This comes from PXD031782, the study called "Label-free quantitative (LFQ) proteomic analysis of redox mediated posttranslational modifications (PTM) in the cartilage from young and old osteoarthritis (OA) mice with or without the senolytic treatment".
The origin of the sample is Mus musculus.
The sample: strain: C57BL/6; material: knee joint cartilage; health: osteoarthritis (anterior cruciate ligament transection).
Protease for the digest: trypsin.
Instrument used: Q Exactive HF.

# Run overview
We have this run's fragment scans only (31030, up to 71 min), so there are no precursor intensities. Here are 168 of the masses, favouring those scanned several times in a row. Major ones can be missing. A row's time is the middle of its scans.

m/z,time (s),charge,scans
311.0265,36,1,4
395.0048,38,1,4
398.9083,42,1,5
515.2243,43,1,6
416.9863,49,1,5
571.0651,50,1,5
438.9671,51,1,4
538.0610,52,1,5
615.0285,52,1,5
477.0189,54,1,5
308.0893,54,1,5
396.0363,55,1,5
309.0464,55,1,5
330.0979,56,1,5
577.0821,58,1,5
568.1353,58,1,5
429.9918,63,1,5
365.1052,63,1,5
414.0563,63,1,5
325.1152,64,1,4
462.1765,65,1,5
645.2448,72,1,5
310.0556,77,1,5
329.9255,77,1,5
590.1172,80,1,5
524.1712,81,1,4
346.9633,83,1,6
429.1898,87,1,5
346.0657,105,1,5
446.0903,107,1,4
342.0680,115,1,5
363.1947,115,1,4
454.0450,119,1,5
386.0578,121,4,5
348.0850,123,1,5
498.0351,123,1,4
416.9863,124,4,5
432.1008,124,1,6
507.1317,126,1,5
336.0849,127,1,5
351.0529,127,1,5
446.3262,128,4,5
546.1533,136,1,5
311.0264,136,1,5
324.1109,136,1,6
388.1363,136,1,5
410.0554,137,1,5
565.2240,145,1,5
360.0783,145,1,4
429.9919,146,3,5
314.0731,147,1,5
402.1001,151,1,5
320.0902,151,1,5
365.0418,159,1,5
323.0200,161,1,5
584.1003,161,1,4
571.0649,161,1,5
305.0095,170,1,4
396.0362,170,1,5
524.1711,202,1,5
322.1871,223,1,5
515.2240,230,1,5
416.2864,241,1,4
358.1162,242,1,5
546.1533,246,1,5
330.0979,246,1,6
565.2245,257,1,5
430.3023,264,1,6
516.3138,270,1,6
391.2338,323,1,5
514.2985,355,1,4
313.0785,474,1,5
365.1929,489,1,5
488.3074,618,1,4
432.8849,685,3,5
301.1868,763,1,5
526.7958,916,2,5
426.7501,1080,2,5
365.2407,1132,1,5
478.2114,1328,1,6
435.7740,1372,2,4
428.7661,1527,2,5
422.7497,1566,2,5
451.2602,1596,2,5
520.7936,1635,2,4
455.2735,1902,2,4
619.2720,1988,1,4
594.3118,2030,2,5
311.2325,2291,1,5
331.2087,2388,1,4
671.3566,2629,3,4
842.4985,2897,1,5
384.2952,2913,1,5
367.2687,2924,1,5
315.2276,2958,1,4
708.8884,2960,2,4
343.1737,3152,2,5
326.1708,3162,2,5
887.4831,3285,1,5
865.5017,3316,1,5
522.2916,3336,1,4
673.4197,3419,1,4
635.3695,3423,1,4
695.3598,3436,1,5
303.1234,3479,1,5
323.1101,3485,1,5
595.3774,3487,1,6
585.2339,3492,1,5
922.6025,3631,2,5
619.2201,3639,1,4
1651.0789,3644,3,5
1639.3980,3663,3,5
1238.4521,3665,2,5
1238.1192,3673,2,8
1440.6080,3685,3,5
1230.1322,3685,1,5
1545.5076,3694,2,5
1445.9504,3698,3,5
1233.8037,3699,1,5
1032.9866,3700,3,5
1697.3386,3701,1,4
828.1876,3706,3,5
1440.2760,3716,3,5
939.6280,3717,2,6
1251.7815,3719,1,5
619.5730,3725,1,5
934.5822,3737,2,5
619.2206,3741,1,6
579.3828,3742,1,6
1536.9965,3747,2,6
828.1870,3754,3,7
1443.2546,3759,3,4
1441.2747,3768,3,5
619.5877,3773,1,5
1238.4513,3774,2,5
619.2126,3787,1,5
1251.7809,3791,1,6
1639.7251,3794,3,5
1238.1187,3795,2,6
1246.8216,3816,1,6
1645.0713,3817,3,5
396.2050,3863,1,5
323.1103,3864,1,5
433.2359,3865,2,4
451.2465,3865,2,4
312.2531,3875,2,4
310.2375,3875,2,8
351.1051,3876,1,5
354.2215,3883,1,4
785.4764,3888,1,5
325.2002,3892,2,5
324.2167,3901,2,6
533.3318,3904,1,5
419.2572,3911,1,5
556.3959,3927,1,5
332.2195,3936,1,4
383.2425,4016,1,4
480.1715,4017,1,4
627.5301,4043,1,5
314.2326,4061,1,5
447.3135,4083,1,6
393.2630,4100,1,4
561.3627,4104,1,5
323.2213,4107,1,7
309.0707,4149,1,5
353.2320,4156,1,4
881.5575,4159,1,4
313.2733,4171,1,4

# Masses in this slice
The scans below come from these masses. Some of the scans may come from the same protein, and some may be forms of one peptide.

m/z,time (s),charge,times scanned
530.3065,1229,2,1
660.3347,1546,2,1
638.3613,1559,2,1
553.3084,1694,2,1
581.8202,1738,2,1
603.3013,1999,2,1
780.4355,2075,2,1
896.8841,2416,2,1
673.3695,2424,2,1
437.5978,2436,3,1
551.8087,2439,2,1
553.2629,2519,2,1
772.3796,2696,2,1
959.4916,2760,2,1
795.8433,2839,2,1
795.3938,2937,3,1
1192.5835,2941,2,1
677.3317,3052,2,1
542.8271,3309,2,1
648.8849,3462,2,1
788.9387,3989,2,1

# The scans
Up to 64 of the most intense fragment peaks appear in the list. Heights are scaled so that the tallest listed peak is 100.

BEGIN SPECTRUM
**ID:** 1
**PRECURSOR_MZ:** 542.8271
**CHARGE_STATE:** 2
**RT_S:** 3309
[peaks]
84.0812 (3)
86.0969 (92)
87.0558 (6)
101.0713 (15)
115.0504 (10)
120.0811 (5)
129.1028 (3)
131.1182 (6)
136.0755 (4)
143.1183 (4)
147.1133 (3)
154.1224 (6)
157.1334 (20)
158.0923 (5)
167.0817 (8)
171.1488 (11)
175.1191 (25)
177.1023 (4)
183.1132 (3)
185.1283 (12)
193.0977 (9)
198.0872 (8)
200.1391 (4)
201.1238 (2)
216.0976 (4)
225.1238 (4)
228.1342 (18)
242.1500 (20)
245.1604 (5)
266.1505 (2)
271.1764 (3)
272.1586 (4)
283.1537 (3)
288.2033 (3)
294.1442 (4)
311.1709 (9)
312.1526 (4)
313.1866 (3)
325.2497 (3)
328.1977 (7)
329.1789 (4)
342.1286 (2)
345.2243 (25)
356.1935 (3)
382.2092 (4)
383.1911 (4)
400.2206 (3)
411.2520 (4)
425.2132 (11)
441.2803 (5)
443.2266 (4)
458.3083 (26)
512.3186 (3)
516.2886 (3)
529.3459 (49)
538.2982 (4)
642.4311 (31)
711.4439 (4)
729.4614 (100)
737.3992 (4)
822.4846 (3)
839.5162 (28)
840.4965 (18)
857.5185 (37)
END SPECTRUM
Peak annotations:
- y_7, 729.4614
- Imm-L/I, 86.0969
- y_5, 529.3459
- y_8, 857.5185
- y_6, 642.4311
- y_8-H2O, 839.5162
- y_4, 458.3083
- y_3, 345.2243
- y_1, 175.1191
- internal LA-CO, 157.1334
- internal LQ, 242.1500
- y_8-NH3, 840.4965
- b_2, 228.1342
- Imm-Q, 101.0713
- internal LA, 185.1283
- b_4-H2O, 425.2132
- b_1, 115.0504
- internal QS-H2O, 198.0872
- a_3, 328.1977
- a_1, 87.0558
- y_1-NH3, 158.0923
- y_4-NH3, 441.2803
- internal QS, 216.0976
- internal SLA, 272.1586
- b_4, 443.2266
- b_5-H2O, 538.2982
- a_2, 200.1391
- b_3, 356.1935
- y_2, 288.2033
- y_2-NH3, 271.1764
- internal SL-H2O, 183.1132
- internal QSLA, 400.2206
- y_5-NH3, 512.3186
- internal SL, 201.1238
Best match: [Carbamyl]-ALQSLALGLR
Conf.: 85%
Close rivals: nothing close
Protein: Ras GTPase-activating-like protein IQGAP1 (Iqgap1, Q9JKF1)

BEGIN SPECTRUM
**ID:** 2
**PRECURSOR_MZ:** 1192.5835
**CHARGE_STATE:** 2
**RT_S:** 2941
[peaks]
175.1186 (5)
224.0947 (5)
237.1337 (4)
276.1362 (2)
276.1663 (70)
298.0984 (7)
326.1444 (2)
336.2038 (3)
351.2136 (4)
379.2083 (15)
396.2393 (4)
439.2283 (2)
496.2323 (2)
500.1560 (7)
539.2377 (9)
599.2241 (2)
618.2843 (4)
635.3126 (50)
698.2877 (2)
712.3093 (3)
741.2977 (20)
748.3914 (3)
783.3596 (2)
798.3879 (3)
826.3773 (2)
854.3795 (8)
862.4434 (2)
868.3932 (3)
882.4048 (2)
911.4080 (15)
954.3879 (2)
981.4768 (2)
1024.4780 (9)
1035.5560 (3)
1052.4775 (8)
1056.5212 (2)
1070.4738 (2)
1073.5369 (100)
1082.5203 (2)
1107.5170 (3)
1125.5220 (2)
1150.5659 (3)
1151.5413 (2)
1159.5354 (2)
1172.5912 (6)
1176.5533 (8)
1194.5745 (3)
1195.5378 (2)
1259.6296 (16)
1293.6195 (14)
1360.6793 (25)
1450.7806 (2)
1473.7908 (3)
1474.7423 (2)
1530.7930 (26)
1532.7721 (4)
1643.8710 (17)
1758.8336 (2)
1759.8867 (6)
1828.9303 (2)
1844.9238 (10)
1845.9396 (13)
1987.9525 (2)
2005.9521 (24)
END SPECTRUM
Peak annotations:
- y_9, 1073.5369
- y_2, 276.1663
- y_5, 635.3126
- y_14, 1530.7930
- y_12, 1360.6793
- y_18, 2005.9521
- b_6, 741.2977
- y_15, 1643.8710
- y_11, 1259.6296
- b_3, 379.2083
- b_8, 911.4080
- b_12-H2O, 1293.6195
- y_17, 1845.9396
- b_9, 1024.4780
- b_4, 539.2377
- b_7, 854.3795
- internal HC[Carbamidomethyl], 298.0984
- internal HC[Carbamidomethyl]SD, 500.1560
- y_10, 1172.5912
- y_1, 175.1186
- y_5-NH3, 618.2843
- internal VH, 237.1337
- a_3, 351.2136
- y_13, 1473.7908
- y_6, 748.3914
- b_11-H2O, 1194.5745
- b_10-H2O, 1107.5170
- y_18-H2O, 1987.9525
- y_9-NH3, 1056.5212
- b_17-H2O, 1828.9303
- b_10, 1125.5220
- internal PNNI, 439.2283
- internal PNN, 326.1444
- y_7, 862.4434
Best match: [Carbamyl]-VVHC[Carbamidomethyl]SDLGLTSVPNNIPFDTR
Conf.: 90%
Close rivals: nothing close
Protein: Asporin (Aspn, Q99MQ4)

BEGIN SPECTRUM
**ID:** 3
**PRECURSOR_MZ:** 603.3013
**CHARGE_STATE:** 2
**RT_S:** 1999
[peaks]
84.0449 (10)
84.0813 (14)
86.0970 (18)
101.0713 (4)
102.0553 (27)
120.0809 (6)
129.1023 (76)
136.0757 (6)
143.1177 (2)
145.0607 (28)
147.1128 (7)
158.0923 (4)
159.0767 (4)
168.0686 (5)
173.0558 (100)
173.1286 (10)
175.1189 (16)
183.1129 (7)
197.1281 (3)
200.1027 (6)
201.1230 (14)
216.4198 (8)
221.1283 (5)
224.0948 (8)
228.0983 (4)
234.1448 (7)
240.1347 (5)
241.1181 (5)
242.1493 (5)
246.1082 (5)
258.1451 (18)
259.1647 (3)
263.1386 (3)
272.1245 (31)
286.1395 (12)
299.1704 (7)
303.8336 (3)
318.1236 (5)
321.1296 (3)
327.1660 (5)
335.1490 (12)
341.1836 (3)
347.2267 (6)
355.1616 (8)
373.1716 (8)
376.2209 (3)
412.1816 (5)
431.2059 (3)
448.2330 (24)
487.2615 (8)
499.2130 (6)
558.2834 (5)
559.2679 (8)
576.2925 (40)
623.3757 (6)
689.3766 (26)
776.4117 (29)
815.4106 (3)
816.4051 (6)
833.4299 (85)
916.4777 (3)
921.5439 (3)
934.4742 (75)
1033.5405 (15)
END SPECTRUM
Peak annotations:
- b_1, 173.0558
- y_7, 833.4299
- y_8, 934.4742
- y_4, 576.2925
- b_2, 272.1245
- y_6, 776.4117
- a_1, 145.0607
- Imm-E, 102.0553
- y_5, 689.3766
- y_3, 448.2330
- internal VTG, 258.1451
- Imm-L/I, 86.0970
- y_1, 175.1189
- y_9, 1033.5405
- internal VT, 201.1230
- y_2, 335.1490
- internal VT-CO, 173.1286
- Imm-E-H2O, 84.0449
- b_3-H2O, 355.1616
- y_4-NH3, 559.2679
- b_3, 373.1716
- internal VT-H2O, 183.1129
- y_7-NH3, 816.4051
- b_5-H2O, 499.2130
- y_2-NH3, 318.1236
- internal IQ, 242.1493
- y_4-H2O, 558.2834
- internal VTG-H2O, 240.1347
- internal TGS, 246.1082
- b_4-H2O, 412.1816
- internal TGS-H2O, 228.0983
- Imm-Q, 101.0713
- y_1-NH3, 158.0923
- internal TG, 159.0767
- y_3-NH3, 431.2059
Best match: [Carbamyl]-EVTGSIQLC[Carbamidomethyl]R
Conf.: 90%
Close rivals: nothing close
Protein: Sarcoplasmic/endoplasmic reticulum calcium ATPase 1 (Atp2a1, Q8R429)

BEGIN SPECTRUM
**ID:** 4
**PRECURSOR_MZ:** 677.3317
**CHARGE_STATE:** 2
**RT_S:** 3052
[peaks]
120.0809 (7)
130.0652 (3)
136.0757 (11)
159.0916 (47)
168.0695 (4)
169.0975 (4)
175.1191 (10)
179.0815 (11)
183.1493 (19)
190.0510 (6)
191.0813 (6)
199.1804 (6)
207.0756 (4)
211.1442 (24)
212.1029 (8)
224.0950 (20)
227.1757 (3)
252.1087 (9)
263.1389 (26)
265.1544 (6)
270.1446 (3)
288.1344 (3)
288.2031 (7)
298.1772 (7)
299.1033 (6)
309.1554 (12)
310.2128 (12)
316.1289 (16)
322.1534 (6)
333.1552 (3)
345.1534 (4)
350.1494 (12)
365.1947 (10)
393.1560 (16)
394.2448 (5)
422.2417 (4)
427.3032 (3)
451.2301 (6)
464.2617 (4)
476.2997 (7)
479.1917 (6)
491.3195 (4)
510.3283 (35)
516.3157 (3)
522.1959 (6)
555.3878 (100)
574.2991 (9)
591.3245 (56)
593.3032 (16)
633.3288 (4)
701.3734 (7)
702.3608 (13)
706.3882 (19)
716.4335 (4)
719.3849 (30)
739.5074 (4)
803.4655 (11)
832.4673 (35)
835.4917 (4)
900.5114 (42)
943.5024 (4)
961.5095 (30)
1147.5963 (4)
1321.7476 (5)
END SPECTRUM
Peak annotations:
- y_5, 591.3245
- Imm-W, 159.0916
- y_7, 832.4673
- y_8, 961.5095
- y_6, 719.3849
- b_2, 393.1560
- y_6-NH3, 702.3608
- Imm-Y, 136.0757
- a_1, 179.0815
- y_1, 175.1191
- y_9^2+, 574.2991
- y_6-H2O, 701.3734
- Imm-F, 120.0809
- b_3, 522.1959
- y_9, 1147.5963
- b_1, 207.0756
- y_8-H2O, 943.5024
- internal PAT, 270.1446
Best match: [Carbamyl]-YWEIQPATFR
Conf.: 85%
Close rivals: nothing close
Protein: Asporin (Aspn, Q99MQ4)

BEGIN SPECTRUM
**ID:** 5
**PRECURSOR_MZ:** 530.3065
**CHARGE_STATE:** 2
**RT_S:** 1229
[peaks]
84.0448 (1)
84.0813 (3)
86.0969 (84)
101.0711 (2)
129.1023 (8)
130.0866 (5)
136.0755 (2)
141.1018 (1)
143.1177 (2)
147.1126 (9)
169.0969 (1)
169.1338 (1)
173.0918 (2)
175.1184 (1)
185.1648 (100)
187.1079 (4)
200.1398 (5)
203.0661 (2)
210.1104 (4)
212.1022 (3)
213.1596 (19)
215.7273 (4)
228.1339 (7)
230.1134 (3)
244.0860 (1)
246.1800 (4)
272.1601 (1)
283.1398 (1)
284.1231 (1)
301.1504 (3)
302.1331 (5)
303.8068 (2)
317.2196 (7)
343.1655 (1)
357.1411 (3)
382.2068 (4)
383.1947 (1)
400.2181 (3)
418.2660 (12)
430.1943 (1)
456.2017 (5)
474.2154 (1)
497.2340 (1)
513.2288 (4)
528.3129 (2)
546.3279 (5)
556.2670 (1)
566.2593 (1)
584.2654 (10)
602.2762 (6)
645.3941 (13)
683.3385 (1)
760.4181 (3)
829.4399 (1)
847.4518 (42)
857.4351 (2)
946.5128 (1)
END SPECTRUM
Peak annotations:
- a_2, 185.1648
- Imm-L/I, 86.0969
- y_8, 847.4518
- b_2, 213.1596
- y_6, 645.3941
- y_4, 418.2660
- y_1, 147.1126
- y_1-H2O, 129.1023
- y_3, 317.2196
- internal VQ, 228.1339
- y_5, 546.3279
- internal VSD, 302.1331
- internal VQ-CO, 200.1398
- y_1-NH3, 130.0866
- y_2, 246.1800
- internal VS, 187.1079
- internal QT-H2O, 212.1022
- Imm-K-NH3, 84.0813
- y_7, 760.4181
- internal QT, 230.1134
- internal VQTA, 400.2181
- internal QTA, 301.1504
- Imm-Q, 101.0711
- internal SD, 203.0661
- internal TA, 173.0918
- y_5-H2O, 528.3129
- y_8-H2O, 829.4399
- internal VSD-H2O, 284.1231
- internal SDVQ, 430.1943
- internal TAV, 272.1601
- internal QTA-H2O, 283.1398
- y_9, 946.5128
- internal VS-H2O, 169.0969
- Imm-Q-NH3, 84.0448
Best match: LVSDVQTAVK
Conf.: 99%
Close rivals: nothing close
Protein: Prosaposin (Psap, Q61207)

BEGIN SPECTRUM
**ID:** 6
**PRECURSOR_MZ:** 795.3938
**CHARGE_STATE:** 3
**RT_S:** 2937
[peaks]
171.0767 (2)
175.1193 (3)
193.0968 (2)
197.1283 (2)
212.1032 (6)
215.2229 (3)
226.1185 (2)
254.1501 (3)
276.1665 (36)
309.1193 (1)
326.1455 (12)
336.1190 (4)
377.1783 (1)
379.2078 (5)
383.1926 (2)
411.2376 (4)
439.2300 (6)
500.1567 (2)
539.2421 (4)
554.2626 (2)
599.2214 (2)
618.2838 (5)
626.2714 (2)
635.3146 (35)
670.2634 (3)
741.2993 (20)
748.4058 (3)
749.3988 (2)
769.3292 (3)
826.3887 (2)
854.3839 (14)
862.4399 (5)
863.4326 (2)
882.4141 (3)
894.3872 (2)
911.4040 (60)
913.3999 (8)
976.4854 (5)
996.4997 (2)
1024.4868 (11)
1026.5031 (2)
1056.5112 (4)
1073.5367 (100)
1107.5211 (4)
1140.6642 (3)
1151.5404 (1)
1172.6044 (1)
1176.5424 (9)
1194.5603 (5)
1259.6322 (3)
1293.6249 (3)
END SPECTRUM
Same neutral mass as scan 2, in a different charge state and at about the same time. Recurring here: that scan's y_1, y_2, y_5, y_6, y_7, y_9, y_10 and y_11.
Peak annotations:
- y_9, 1073.5367
- b_8, 911.4040
- y_2, 276.1665
- y_5, 635.3146
- b_6, 741.2993
- b_7, 854.3839
- internal PNN, 326.1455
- b_9, 1024.4868
- internal PNNI, 439.2300
- internal PN, 212.1032
- y_8, 976.4854
- b_11-H2O, 1194.5603
- y_7, 862.4399
- y_5-NH3, 618.2838
- b_3, 379.2078
- b_4, 539.2421
- b_10-H2O, 1107.5211
- y_9-NH3, 1056.5112
- y_1, 175.1193
- y_6, 748.4058
- b_12-H2O, 1293.6249
- y_11, 1259.6322
- internal HC[Carbamidomethyl]SD, 500.1567
- b_5, 626.2714
- a_7, 826.3887
- a_9, 996.4997
- b_10-H2O^2+, 554.2626
- internal VP, 197.1283
- y_10, 1172.6044
Best match: [Carbamyl]-VVHC[Carbamidomethyl]SDLGLTSVPNNIPFDTR
Conf.: 90%
Close rivals: nothing close
Protein: Asporin (Aspn, Q99MQ4)

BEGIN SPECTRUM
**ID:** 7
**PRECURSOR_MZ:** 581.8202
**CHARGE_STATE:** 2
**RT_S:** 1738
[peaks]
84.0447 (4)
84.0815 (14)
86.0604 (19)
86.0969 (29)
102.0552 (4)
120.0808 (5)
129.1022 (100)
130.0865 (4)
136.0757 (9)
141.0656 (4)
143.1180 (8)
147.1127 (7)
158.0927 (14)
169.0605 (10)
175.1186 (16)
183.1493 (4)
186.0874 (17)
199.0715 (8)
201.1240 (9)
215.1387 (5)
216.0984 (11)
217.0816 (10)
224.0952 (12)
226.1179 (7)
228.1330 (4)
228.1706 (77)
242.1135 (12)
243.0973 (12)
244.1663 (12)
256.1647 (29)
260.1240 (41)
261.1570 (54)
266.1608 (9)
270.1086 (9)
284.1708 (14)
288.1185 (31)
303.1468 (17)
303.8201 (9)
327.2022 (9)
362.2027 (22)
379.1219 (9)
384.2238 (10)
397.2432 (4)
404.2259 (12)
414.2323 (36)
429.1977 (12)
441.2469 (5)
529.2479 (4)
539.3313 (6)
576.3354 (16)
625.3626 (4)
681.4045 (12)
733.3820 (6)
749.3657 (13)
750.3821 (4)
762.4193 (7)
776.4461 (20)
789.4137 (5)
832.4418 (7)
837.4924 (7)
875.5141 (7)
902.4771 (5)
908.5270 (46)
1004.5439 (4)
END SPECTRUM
Peak annotations:
- y_1-H2O, 129.1022
- y_2, 261.1570
- a_2, 260.1240
- b_2, 288.1185
- Imm-L/I, 86.0969
- y_3, 362.2027
- y_7, 776.4461
- y_5, 576.3354
- Imm-K-NH3, 84.0815
- b_2-H2O, 270.1086
- y_1, 147.1127
- y_8, 875.5141
- b_8, 902.4771
- Imm-E-H2O, 84.0447
- Imm-E, 102.0552
- y_1-NH3, 130.0865
- y_9, 1004.5439
Best match: [Carbamidomethyl]-TEVSLTLTNK
Conf.: 85%
Close rivals: nothing close
Protein: Ras GTPase-activating-like protein IQGAP1 (Iqgap1, Q9JKF1)

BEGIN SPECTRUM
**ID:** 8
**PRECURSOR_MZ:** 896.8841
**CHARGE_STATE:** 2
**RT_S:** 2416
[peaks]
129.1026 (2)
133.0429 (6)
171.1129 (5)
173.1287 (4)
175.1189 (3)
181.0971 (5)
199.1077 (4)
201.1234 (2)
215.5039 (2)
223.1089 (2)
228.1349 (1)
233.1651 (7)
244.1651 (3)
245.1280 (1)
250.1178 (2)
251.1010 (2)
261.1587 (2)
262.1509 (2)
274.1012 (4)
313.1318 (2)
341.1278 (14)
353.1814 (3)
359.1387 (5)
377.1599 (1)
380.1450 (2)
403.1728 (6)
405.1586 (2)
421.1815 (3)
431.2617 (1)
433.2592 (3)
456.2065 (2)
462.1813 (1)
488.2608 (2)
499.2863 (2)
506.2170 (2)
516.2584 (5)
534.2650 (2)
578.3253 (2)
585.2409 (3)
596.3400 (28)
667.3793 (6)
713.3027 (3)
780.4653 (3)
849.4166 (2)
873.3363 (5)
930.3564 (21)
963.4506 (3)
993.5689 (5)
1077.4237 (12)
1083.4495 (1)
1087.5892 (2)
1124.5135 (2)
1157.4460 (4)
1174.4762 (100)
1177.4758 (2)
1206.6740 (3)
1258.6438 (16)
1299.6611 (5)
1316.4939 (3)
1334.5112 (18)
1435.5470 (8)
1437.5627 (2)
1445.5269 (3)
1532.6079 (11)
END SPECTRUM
Peak annotations:
- y_9, 1174.4762
- y_7, 930.3564
- y_10, 1334.5112
- internal PTC[Carbamidomethyl]-H2O, 341.1278
- y_8, 1077.4237
- y_12, 1532.6079
- y_11, 1435.5470
- a_2, 233.1651
- Imm-C(cam), 133.0429
- internal PT-H2O, 181.0971
- internal PTC[Carbamidomethyl], 359.1387
- y_6, 873.3363
- internal PT-CO, 171.1129
- y_9-NH3, 1157.4460
- internal PT, 199.1077
- y_4, 585.2409
- y_5, 713.3027
- y_1, 175.1189
- y_10-H2O, 1316.4939
- internal YS-CO, 223.1089
- internal YS, 251.1010
- internal C[Carbamidomethyl]PF, 405.1586
- y_2, 262.1509
- b_2, 261.1587
- internal C[Carbamidomethyl]PFG, 462.1813
- internal FP, 245.1280
Best match: LFPTC[Carbamidomethyl]PFGC[Carbamidomethyl]QC[Carbamidomethyl]YSR
Conf.: 99%
Close rivals: nothing close
Protein: Asporin (Aspn, Q99MQ4)

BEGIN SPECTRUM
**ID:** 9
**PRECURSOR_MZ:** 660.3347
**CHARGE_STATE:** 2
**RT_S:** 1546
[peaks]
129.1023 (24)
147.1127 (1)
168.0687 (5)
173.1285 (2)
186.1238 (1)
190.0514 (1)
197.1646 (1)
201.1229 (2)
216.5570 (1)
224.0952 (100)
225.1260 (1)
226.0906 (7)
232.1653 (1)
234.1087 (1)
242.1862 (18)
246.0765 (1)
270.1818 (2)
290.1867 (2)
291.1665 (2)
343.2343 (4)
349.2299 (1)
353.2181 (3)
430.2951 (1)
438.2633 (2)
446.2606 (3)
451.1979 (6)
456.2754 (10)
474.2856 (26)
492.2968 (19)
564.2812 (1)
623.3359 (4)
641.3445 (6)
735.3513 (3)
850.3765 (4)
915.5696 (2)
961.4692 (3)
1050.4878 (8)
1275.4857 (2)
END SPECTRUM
Peak annotations:
- a_1, 129.1023
- a_2, 242.1862
- y_10, 1050.4878
- y_4, 451.1979
- y_8, 850.3765
- a_3, 343.2343
- y_7, 735.3513
- b_3-H2O, 353.2181
- y_3, 291.1665
- b_2, 270.1818
- y_2-H2O, 186.1238
- y_5, 564.2812
- y_1, 147.1127
Best match: [Carbamidomethyl]-VITVDGNIC[Carbamidomethyl]SGK
Conf.: 70%
Close rivals: nothing close
Protein: NADH dehydrogenase [ubiquinone] 1 alpha subcomplex subunit 10, mitochondrial (Ndufa10, Q99LC3), if the peptide is right

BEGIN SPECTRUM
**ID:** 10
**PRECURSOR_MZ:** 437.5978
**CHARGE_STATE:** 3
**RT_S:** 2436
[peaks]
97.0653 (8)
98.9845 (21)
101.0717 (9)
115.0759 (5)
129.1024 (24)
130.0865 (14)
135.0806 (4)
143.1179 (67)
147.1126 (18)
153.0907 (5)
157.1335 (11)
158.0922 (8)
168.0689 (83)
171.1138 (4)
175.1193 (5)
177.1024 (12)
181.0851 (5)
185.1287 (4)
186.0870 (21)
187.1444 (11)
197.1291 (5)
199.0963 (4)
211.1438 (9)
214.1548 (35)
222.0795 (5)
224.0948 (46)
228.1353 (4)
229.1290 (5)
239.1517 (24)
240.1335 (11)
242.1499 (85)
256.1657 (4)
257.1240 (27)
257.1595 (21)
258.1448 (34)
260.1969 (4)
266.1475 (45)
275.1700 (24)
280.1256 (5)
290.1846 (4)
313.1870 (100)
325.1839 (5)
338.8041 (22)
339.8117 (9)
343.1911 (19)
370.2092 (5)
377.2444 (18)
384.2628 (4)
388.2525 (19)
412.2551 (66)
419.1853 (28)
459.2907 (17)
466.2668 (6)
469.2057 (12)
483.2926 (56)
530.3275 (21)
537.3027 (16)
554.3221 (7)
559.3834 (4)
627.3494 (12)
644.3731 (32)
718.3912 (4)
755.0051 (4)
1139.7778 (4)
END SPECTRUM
Peak annotations:
- b_3, 313.1870
- b_2, 242.1499
- a_1, 143.1179
- b_4, 412.2551
- b_5, 483.2926
- a_2, 214.1548
- y_2-NH3, 258.1448
- y_6, 644.3731
- internal NAA, 257.1240
- y_2, 275.1700
- y_1-H2O, 129.1024
- y_5, 530.3275
- y_5-NH3^2+, 257.1595
- internal NA, 186.0870
- y_3, 388.2525
- y_1, 147.1126
- y_4, 459.2907
- y_1-NH3, 130.0865
- y_6-NH3, 627.3494
- internal AI-CO, 157.1335
- Imm-Q, 101.0717
- internal NA-CO, 158.0922
- b_6, 554.3221
- internal AAIN, 370.2092
- internal AI, 185.1287
- b_1, 171.1138
- internal IN, 228.1353
- a_4, 384.2628
- internal AAI, 256.1657
Best match: [Carbamidomethyl]-LAAVAAINAAIQK
Conf.: 90%
Close rivals: nothing close
Protein: Ras GTPase-activating-like protein IQGAP1 (Iqgap1, Q9JKF1)

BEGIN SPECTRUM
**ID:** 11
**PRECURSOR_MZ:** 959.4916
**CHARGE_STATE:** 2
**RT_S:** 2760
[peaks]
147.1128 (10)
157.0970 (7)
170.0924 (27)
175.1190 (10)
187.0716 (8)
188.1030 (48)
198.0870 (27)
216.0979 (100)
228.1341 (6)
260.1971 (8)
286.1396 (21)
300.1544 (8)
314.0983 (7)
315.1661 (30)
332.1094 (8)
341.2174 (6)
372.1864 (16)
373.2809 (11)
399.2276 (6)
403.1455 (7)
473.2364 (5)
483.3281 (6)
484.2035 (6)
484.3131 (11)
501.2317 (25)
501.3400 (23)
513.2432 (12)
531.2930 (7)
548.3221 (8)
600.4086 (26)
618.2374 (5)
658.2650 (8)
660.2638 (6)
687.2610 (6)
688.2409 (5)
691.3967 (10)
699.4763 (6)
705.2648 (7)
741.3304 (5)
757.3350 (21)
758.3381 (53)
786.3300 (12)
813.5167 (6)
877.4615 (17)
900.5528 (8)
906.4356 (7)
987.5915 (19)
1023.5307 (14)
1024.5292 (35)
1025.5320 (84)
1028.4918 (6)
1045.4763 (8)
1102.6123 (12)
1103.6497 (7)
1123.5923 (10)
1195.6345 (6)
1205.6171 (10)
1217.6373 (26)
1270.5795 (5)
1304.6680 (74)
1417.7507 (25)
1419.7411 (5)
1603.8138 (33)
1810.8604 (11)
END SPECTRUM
Peak annotations:
- b_2, 216.0979
- y_12, 1304.6680
- a_2, 188.1030
- y_15, 1603.8138
- b_3, 315.1661
- b_2-H2O, 198.0870
- y_11, 1217.6373
- y_5, 600.4086
- b_5, 501.2317
- y_13, 1417.7507
- y_4, 501.3400
- internal VGE, 286.1396
- y_9, 987.5915
- b_4, 372.1864
- y_10, 1102.6123
- y_3, 373.2809
- y_4-NH3, 484.3131
- y_1, 147.1128
- y_2, 260.1971
- internal GEL, 300.1544
- y_8, 900.5528
- internal GE, 187.0716
- internal VG, 157.0970
- y_7, 813.5167
- internal VQ, 228.1341
- internal VQL, 341.2174
- y_4-H2O, 483.3281
- y_6, 699.4763
- a_5, 473.2364
Best match: [Carbamidomethyl]-SAVGELSDDSSNVVQLIK
Conf.: 70%
Close rivals: nothing close
Protein: Integrin beta-2 (Itgb2, P11835), if the peptide is right

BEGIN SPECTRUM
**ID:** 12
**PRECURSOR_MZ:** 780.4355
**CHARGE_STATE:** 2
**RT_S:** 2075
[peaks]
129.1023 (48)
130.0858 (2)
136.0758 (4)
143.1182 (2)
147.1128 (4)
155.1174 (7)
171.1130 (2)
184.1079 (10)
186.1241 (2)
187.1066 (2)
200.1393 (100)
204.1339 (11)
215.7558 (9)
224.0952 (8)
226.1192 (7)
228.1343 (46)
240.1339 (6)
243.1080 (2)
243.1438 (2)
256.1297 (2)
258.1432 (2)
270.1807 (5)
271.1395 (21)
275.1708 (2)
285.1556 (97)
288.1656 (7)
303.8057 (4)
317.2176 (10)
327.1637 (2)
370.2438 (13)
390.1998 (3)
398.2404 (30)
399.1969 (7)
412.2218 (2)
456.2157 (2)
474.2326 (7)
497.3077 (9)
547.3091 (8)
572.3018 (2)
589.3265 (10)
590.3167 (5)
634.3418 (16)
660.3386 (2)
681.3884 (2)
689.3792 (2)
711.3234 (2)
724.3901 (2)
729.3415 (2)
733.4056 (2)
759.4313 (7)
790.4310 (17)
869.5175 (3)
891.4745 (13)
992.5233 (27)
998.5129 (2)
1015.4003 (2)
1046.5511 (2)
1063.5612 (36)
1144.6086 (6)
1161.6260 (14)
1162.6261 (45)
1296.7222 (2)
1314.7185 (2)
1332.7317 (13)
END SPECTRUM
Peak annotations:
- a_2, 200.1393
- b_3, 285.1556
- y_1-H2O, 129.1023
- b_2, 228.1343
- y_12, 1162.6261
- y_11, 1063.5612
- b_4, 398.2404
- y_10, 992.5233
- y_8, 790.4310
- y_6, 634.3418
- a_4, 370.2438
- y_14, 1332.7317
- y_9, 891.4745
- y_2, 204.1339
- y_3, 317.2176
- b_5, 497.3077
- y_5, 547.3091
- y_12-H2O, 1144.6086
- internal TGV-H2O, 240.1339
- internal VGI, 270.1807
- y_1, 147.1128
- y_7, 733.4056
- y_14-H2O, 1314.7185
- y_2-H2O, 186.1241
- internal GI-CO, 143.1182
- y_1-NH3, 130.0858
- y_2-NH3, 187.1066
- internal TGV, 258.1432
- internal GI, 171.1130
Best match: [Carbamidomethyl]-AVGIVATTGVSTEIGK
Conf.: 70%
Close rivals: nothing close
Protein: Sarcoplasmic/endoplasmic reticulum calcium ATPase 1 (Atp2a1, Q8R429), if the peptide is right

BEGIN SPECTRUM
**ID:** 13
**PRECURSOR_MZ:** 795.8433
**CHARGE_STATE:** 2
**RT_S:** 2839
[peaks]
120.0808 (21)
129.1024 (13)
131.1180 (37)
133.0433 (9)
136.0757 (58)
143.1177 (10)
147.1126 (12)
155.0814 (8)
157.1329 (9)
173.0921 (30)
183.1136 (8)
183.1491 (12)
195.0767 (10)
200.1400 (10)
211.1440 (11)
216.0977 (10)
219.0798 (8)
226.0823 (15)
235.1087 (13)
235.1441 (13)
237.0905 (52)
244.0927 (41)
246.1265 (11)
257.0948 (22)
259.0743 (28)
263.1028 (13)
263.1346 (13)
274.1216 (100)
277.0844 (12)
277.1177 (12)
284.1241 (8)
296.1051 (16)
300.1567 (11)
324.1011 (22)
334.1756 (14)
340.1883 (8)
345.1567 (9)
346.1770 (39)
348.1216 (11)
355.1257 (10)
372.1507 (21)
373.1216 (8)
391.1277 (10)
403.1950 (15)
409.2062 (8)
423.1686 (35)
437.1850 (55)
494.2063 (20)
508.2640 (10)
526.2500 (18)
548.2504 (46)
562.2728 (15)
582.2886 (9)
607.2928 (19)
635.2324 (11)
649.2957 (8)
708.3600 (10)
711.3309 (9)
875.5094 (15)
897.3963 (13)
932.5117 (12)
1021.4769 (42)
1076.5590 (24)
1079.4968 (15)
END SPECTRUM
Peak annotations:
- b_2, 274.1216
- Imm-Y, 136.0757
- b_3, 437.1850
- y_2, 237.0905
- internal C[Carbamidomethyl]YV, 423.1686
- y_2-CH4SO, 173.0921
- Imm-F, 120.0808
- internal C[Carbamidomethyl]YVA, 494.2063
- b_5, 607.2928
- internal YVA, 334.1756
- internal ALD, 300.1567
- y_3-H2O, 348.1216
- a_2, 246.1265
- internal NEM[Oxidation], 391.1277
- Imm-C(cam), 133.0433
- y_2-H2O, 219.0798
Best match: LC[Carbamidomethyl]YVALDFENEM[Oxidation]A
Conf.: 60%
Close rivals: nothing close
Protein: Actin, alpha skeletal muscle (Acta1, P68134) (or a close relative), if the peptide is right

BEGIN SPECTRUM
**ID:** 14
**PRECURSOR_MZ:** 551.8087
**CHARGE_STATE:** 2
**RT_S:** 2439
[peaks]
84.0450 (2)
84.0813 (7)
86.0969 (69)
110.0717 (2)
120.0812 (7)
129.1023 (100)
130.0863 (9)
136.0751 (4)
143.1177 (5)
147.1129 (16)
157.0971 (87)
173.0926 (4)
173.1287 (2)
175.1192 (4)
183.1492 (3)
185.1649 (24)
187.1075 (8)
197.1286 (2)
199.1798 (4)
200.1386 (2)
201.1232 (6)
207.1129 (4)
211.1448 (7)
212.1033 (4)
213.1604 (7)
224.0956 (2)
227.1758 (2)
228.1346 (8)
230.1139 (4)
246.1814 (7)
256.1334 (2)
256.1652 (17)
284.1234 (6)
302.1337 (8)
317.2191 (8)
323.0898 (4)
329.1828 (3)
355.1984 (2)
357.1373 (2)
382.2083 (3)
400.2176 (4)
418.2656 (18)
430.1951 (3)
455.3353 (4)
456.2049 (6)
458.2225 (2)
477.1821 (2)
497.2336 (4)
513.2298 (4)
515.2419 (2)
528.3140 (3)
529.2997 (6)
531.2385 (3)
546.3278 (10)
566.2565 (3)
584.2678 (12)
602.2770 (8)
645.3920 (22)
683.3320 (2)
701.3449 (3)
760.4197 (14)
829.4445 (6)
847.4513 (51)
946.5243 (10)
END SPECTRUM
Compared with scan 5, this peptide measures about 43.00 Da heavier. Shared peaks include scan 5's y_2, y_3, y_4, y_5, y_6, y_7, y_8 and y_9. Moved by the same mass: that scan's b_2 to 256.1652.
Peak annotations:
- a_1, 129.1023
- b_1, 157.0971
- Imm-L/I, 86.0969
- y_8, 847.4513
- y_6, 645.3920
- y_4, 418.2656
- b_2, 256.1652
- y_1, 147.1129
- y_7, 760.4197
- y_9, 946.5243
- y_5, 546.3278
- y_1-NH3, 130.0863
- internal VSD, 302.1337
- y_3, 317.2191
- internal VS, 187.1075
- internal VQ, 228.1346
- y_2, 246.1814
- Imm-K-NH3, 84.0813
- y_8-H2O, 829.4445
- internal VSD-H2O, 284.1234
- y_5-NH3, 529.2997
- internal TA, 173.0926
- internal VQTA, 400.2176
- internal QT, 230.1139
- internal QT-H2O, 212.1033
- y_5-H2O, 528.3140
- internal SDVQ, 430.1951
- internal VQT, 329.1828
- internal VQ-CO, 200.1386
- Imm-Q-NH3, 84.0450
- b_4, 458.2225
Best match: [Carbamyl]-LVSDVQTAVK
Conf.: 85%
Close rivals: nothing close
Protein: Prosaposin (Psap, Q61207)

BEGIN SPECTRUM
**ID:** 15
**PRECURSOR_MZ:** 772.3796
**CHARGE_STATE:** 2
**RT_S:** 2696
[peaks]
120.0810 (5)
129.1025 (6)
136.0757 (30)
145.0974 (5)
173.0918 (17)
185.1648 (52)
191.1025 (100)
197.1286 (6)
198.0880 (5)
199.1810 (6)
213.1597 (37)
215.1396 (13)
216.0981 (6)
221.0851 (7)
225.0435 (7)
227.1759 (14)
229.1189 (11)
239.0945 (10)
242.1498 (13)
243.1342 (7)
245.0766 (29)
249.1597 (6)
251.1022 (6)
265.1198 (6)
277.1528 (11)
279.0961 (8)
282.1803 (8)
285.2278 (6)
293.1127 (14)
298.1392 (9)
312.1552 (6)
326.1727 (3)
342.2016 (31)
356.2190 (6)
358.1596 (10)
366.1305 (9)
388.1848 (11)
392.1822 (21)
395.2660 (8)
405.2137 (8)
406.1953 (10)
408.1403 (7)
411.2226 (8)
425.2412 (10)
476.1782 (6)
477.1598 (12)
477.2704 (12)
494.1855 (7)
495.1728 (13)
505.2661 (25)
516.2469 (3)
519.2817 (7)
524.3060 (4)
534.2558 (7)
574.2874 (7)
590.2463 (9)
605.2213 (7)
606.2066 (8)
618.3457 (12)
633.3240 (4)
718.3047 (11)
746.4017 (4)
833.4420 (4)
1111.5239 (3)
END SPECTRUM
Peak annotations:
- y_2, 191.1025
- a_2, 185.1648
- b_2, 213.1597
- b_3, 342.2016
- Imm-Y, 136.0757
- internal DE, 245.0766
- b_4, 505.2661
- internal VEY, 392.1822
- y_2-H2O, 173.0918
- internal EY, 293.1127
- internal SYDE, 495.1728
- internal IT, 215.1396
- internal LQ, 242.1498
- a_4, 477.2704
- b_5, 618.3457
- internal YL, 277.1528
- internal EYL-H2O, 388.1848
- internal VE, 229.1189
- internal EYL, 406.1953
- internal DEI, 358.1596
- internal SYD, 366.1305
- internal YD, 279.0961
- internal YLQ, 405.2137
- internal YDE, 408.1403
- internal EI, 243.1342
- internal EYLQ, 534.2558
- internal QSYD, 494.1855
- internal EY-CO, 265.1198
- internal QS, 216.0981
- internal YL-CO, 249.1597
- internal SY, 251.1022
- internal IT-H2O, 197.1286
- internal QS-H2O, 198.0880
- b_6, 746.4017
- b_7, 833.4420
- b_9, 1111.5239
Best match: IVEYLQSYDEITA
Conf.: 99%
Close rivals: nothing close
Protein: Sarcoplasmic/endoplasmic reticulum calcium ATPase 1 (Atp2a1, Q8R429)

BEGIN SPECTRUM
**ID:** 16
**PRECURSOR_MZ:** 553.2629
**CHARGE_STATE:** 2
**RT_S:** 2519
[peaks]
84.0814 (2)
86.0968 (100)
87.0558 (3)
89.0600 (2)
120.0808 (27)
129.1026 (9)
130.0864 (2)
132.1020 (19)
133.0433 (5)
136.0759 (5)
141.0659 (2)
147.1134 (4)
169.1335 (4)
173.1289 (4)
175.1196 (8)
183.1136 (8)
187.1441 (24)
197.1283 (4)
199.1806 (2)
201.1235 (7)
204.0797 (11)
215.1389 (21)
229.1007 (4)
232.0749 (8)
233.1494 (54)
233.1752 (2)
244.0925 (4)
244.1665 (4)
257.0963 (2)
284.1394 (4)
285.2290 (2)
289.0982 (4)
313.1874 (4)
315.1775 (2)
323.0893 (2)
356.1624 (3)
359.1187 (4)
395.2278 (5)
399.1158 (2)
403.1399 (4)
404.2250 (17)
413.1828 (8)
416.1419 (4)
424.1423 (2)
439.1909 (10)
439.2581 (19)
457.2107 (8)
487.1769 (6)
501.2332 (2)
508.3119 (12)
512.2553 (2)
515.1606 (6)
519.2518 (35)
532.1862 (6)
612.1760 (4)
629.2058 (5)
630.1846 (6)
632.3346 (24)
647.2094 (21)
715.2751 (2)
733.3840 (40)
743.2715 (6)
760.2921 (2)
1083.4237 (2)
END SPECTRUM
Peak annotations:
- Imm-L/I, 86.0968
- y_2, 233.1494
- b_6, 647.2094
- y_2-H2O, 215.1389
- y_1, 132.1020
- a_2, 204.0797
- b_2, 232.0749
- b_5, 532.1862
- b_6-NH3, 630.1846
- b_5-NH3, 515.1606
- b_7-NH3, 743.2715
- a_1, 133.0433
- internal NE, 244.0925
- internal NED, 359.1187
- b_4, 403.1399
- b_3, 289.0982
- internal GNED, 416.1419
- Imm-N, 87.0558
- b_7, 760.2921
Best match: C[Carbamidomethyl]AGNEDIITL
Conf.: 99%
Close rivals: nothing close
Protein: Proliferating cell nuclear antigen (Pcna, P17918)

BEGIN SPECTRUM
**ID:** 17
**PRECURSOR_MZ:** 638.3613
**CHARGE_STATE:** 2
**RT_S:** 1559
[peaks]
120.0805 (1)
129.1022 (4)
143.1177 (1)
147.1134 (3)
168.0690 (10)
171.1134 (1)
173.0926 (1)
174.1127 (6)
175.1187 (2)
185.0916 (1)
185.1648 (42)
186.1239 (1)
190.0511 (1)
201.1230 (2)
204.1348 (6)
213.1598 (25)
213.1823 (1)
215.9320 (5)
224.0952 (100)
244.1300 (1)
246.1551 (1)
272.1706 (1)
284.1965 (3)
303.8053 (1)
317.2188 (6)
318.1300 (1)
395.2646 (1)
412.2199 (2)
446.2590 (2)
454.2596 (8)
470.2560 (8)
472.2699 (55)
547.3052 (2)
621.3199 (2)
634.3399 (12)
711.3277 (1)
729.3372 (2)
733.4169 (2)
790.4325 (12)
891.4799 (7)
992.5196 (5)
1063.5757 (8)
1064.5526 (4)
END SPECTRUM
Peak annotations:
- a_2, 185.1648
- b_2, 213.1598
- y_8, 790.4325
- y_6, 634.3399
- y_11, 1063.5757
- y_9, 891.4799
- y_3, 317.2188
- y_2, 204.1348
- y_10, 992.5196
- y_1-H2O, 129.1022
- b_3, 284.1965
- y_1, 147.1134
- y_5, 547.3052
- y_4, 446.2590
- y_7, 733.4169
- y_2-H2O, 186.1239
- internal STE, 318.1300
- internal GVS, 244.1300
Best match: IVATTGVSTEIGK
Conf.: 99%
Close rivals: nothing close
Protein: Sarcoplasmic/endoplasmic reticulum calcium ATPase 1 (Atp2a1, Q8R429)

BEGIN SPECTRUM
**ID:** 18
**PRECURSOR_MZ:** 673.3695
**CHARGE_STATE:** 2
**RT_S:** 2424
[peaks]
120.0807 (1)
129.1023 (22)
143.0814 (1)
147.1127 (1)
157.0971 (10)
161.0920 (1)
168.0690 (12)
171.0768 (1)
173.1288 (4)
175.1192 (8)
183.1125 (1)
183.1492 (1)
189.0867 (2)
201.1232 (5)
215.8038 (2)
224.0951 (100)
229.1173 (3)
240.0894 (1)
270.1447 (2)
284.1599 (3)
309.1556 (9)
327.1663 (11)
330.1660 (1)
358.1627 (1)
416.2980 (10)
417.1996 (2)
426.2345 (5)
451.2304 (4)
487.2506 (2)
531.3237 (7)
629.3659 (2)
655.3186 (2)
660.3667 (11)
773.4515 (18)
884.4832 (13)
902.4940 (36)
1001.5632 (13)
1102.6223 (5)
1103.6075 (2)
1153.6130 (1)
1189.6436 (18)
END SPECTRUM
Peak annotations:
- y_7, 902.4940
- a_1, 129.1023
- y_10, 1189.6436
- y_6, 773.4515
- y_8, 1001.5632
- y_7-H2O, 884.4832
- b_3-H2O, 327.1663
- y_5, 660.3667
- b_1, 157.0971
- y_3, 416.2980
- y_1, 175.1192
- y_4, 531.3237
- b_4-H2O, 426.2345
- internal TV, 201.1232
- internal TV-CO, 173.1288
- internal VE, 229.1173
- internal STVE, 417.1996
- internal ST, 189.0867
- internal ST-CO, 161.0920
- internal TV-H2O, 183.1125
- internal LED, 358.1627
- internal TVE, 330.1660
- b_10-H2O, 1153.6130
- internal ST-H2O, 171.0768
Best match: [Carbamyl]-ISTVELEDLKR
Conf.: 90%
Close rivals: nothing close
Protein: Asporin (Aspn, Q99MQ4)

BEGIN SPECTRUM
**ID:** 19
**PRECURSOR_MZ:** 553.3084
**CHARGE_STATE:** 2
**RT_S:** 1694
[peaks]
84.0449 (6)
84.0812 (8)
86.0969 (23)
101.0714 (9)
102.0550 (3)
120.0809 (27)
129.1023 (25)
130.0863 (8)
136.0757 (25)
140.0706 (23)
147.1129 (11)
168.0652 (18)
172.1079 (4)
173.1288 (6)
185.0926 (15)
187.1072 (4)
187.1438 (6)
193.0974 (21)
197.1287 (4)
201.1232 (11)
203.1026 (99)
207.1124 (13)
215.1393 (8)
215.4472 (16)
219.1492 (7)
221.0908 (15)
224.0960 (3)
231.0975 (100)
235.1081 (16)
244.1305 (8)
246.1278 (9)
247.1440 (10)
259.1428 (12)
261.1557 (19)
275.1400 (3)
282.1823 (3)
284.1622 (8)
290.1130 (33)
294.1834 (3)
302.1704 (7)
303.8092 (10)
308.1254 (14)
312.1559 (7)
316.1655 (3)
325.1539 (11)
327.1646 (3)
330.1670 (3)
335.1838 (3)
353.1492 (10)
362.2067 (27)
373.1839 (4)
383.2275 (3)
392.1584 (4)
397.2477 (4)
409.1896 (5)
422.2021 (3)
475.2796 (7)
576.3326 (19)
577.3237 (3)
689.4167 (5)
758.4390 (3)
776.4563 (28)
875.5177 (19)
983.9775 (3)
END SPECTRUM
Compared with scan 7, the neutral mass is about 57.02 Da lighter. The peaks in common include scan 7's y_1, y_2, y_3, y_5, y_7 and y_8. Shifted by that mass: scan 7's b_2 to 231.0975.
Peak annotations:
- b_2, 231.0975
- a_2, 203.1026
- y_7, 776.4563
- y_3, 362.2067
- y_1-H2O, 129.1023
- Imm-L/I, 86.0969
- y_8, 875.5177
- y_2, 261.1557
- y_5, 576.3326
- internal SL, 201.1232
- y_1, 147.1129
- internal LT, 215.1393
- Imm-K-NH3, 84.0812
- y_2-NH3, 244.1305
- y_1-NH3, 130.0863
- a_3, 302.1704
- y_4, 475.2796
- b_3-H2O, 312.1559
- internal LT-CO, 187.1438
- Imm-E-H2O, 84.0449
- internal SL-CO, 173.1288
- y_6, 689.4167
- internal LT-H2O, 197.1287
- internal VS, 187.1072
- Imm-E, 102.0550
- b_3, 330.1670
- y_7-H2O, 758.4390
Best match: TEVSLTLTNK
Conf.: 99%
Close rivals: nothing close
Protein: Ras GTPase-activating-like protein IQGAP1 (Iqgap1, Q9JKF1)

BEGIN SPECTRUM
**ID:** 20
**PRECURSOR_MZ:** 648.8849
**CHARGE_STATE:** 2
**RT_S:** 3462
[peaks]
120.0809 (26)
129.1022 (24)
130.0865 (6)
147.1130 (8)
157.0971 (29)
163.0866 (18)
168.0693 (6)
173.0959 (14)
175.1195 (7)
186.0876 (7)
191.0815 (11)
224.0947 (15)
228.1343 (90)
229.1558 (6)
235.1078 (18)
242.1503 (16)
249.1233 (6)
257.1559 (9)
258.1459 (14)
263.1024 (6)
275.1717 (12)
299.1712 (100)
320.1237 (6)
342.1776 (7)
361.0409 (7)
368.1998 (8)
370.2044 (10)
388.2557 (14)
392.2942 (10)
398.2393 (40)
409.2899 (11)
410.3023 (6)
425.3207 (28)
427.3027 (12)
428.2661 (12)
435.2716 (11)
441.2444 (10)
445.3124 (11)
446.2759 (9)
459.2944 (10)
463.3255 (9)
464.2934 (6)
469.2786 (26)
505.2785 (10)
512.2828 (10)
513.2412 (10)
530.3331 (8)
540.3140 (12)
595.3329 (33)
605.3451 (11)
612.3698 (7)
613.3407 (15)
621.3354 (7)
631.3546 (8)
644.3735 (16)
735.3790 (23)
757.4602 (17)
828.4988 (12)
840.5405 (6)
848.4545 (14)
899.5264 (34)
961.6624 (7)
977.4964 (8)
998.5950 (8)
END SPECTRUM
Compared with scan 10, this peptide measures about 14.02 Da lighter. The peaks in common include that scan's y_1, y_2, y_3, y_4, y_5 and y_6. Shifted by that mass: scan 10's b_1 to 157.0971, b_2 to 228.1343, b_3 to 299.1712, b_4 to 398.2393, b_5 to 469.2786.
Peak annotations:
- b_3, 299.1712
- b_2, 228.1343
- b_4, 398.2393
- y_9, 899.5264
- b_1, 157.0971
- b_5, 469.2786
- a_1, 129.1022
- y_7, 757.4602
- internal IQ, 242.1503
- y_6, 644.3735
- y_3, 388.2557
- y_2-NH3, 258.1459
- y_8, 828.4988
- y_2, 275.1717
- b_6, 540.3140
- y_4, 459.2944
- y_1, 147.1130
- y_5, 530.3331
- y_10, 998.5950
- internal NA, 186.0876
- y_1-NH3, 130.0865
Best match: [Carbamyl]-LAAVAAINAAIQK
Conf.: 90%
Close rivals: nothing close
Protein: Ras GTPase-activating-like protein IQGAP1 (Iqgap1, Q9JKF1)

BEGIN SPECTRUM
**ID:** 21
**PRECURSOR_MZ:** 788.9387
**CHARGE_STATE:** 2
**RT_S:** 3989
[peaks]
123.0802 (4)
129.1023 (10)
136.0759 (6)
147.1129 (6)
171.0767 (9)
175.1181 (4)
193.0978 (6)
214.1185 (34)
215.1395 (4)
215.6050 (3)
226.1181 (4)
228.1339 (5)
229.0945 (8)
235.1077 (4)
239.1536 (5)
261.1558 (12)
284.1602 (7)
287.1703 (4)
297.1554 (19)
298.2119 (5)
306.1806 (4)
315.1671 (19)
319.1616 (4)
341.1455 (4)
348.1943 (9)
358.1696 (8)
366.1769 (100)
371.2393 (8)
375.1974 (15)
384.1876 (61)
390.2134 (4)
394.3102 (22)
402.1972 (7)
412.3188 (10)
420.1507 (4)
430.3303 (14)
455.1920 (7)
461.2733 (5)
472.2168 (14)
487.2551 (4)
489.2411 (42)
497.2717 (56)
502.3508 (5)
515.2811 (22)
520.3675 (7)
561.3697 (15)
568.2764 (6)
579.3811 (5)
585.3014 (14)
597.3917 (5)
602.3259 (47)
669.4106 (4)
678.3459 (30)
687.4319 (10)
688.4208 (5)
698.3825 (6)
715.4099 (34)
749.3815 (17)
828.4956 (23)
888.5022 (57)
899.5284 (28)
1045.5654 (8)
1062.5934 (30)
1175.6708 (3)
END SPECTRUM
Peak annotations:
- b_4-H2O, 384.1876
- b_5-H2O, 497.2717
- y_5, 602.3259
- y_4, 489.2411
- y_6, 715.4099
- b_2, 214.1185
- b_6, 678.3459
- y_9, 1062.5934
- y_8, 899.5284
- y_7, 828.4956
- b_5, 515.2811
- b_3, 315.1671
- b_3-H2O, 297.1554
- b_7, 749.3815
- y_3, 375.1974
- y_4-NH3, 472.2168
- y_5-NH3, 585.3014
- y_2, 261.1558
- y_1-H2O, 129.1023
- internal LYA, 348.1943
- y_3-NH3, 358.1696
- y_9-NH3, 1045.5654
- internal NN, 229.0945
- b_4, 402.1972
- y_1, 147.1129
- y_6-NH3, 698.3825
- Imm-Y, 136.0759
- internal LYAL, 461.2733
- internal LN, 228.1339
- internal ALI, 298.2119
- internal LT, 215.1395
- internal YA, 235.1077
- a_3, 287.1703
- y_10, 1175.6708
Best match: [Carbamyl]-GLTSLYALILNNNK
Conf.: 90%
Close rivals: nothing close
Protein: Asporin (Aspn, Q99MQ4)

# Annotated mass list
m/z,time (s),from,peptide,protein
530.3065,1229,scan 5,LVSDVQTAVK,Psap
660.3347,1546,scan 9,[Carbamidomethyl]-VITVDGNIC[Carbamidomethyl]SGK (uncertain),"Ndufa10, if the peptide is right"
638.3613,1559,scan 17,IVATTGVSTEIGK,Atp2a1
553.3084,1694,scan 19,TEVSLTLTNK,Iqgap1
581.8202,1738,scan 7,[Carbamidomethyl]-TEVSLTLTNK,Iqgap1
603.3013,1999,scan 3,[Carbamyl]-EVTGSIQLC[Carbamidomethyl]R,Atp2a1
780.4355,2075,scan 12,[Carbamidomethyl]-AVGIVATTGVSTEIGK (uncertain),"Atp2a1, if the peptide is right"
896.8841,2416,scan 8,LFPTC[Carbamidomethyl]PFGC[Carbamidomethyl]QC[Carbamidomethyl]YSR,Aspn
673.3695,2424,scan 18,[Carbamyl]-ISTVELEDLKR,Aspn
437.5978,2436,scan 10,[Carbamidomethyl]-LAAVAAINAAIQK,Iqgap1
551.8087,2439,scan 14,[Carbamyl]-LVSDVQTAVK,Psap
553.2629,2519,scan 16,C[Carbamidomethyl]AGNEDIITL,Pcna
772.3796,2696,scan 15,IVEYLQSYDEITA,Atp2a1
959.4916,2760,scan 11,[Carbamidomethyl]-SAVGELSDDSSNVVQLIK (uncertain),"Itgb2, if the peptide is right"
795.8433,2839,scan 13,LC[Carbamidomethyl]YVALDFENEM[Oxidation]A (uncertain),"Acta1 (or a close relative), if the peptide is right"
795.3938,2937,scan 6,[Carbamyl]-VVHC[Carbamidomethyl]SDLGLTSVPNNIPFDTR,Aspn
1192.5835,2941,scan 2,[Carbamyl]-VVHC[Carbamidomethyl]SDLGLTSVPNNIPFDTR,Aspn
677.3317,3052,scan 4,[Carbamyl]-YWEIQPATFR,Aspn
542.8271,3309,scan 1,[Carbamyl]-ALQSLALGLR,Iqgap1
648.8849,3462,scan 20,[Carbamyl]-LAAVAAINAAIQK,Iqgap1
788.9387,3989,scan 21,[Carbamyl]-GLTSLYALILNNNK,Aspn

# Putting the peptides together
- Scans 1, 7, 10, 19 and 20: 3 peptides of Ras GTPase-activating-like protein IQGAP1 (Iqgap1, Q9JKF1). These scans cover residues 327-336, 389-401 and 1359-1368 of its 1657 residues.
- Scans 2, 4, 6, 8, 18 and 21: 5 peptides of Asporin (Aspn, Q99MQ4). These scans cover residues 64-98, 117-130, 246-256 and 349-358 of its 373 residues.
- Scans 3, 15 and 17: 3 peptides of Sarcoplasmic/endoplasmic reticulum calcium ATPase 1 (Atp2a1, Q8R429). These scans cover residues 222-234, 606-615 and 687-699 of its 994 residues. Scan 12 may belong here too.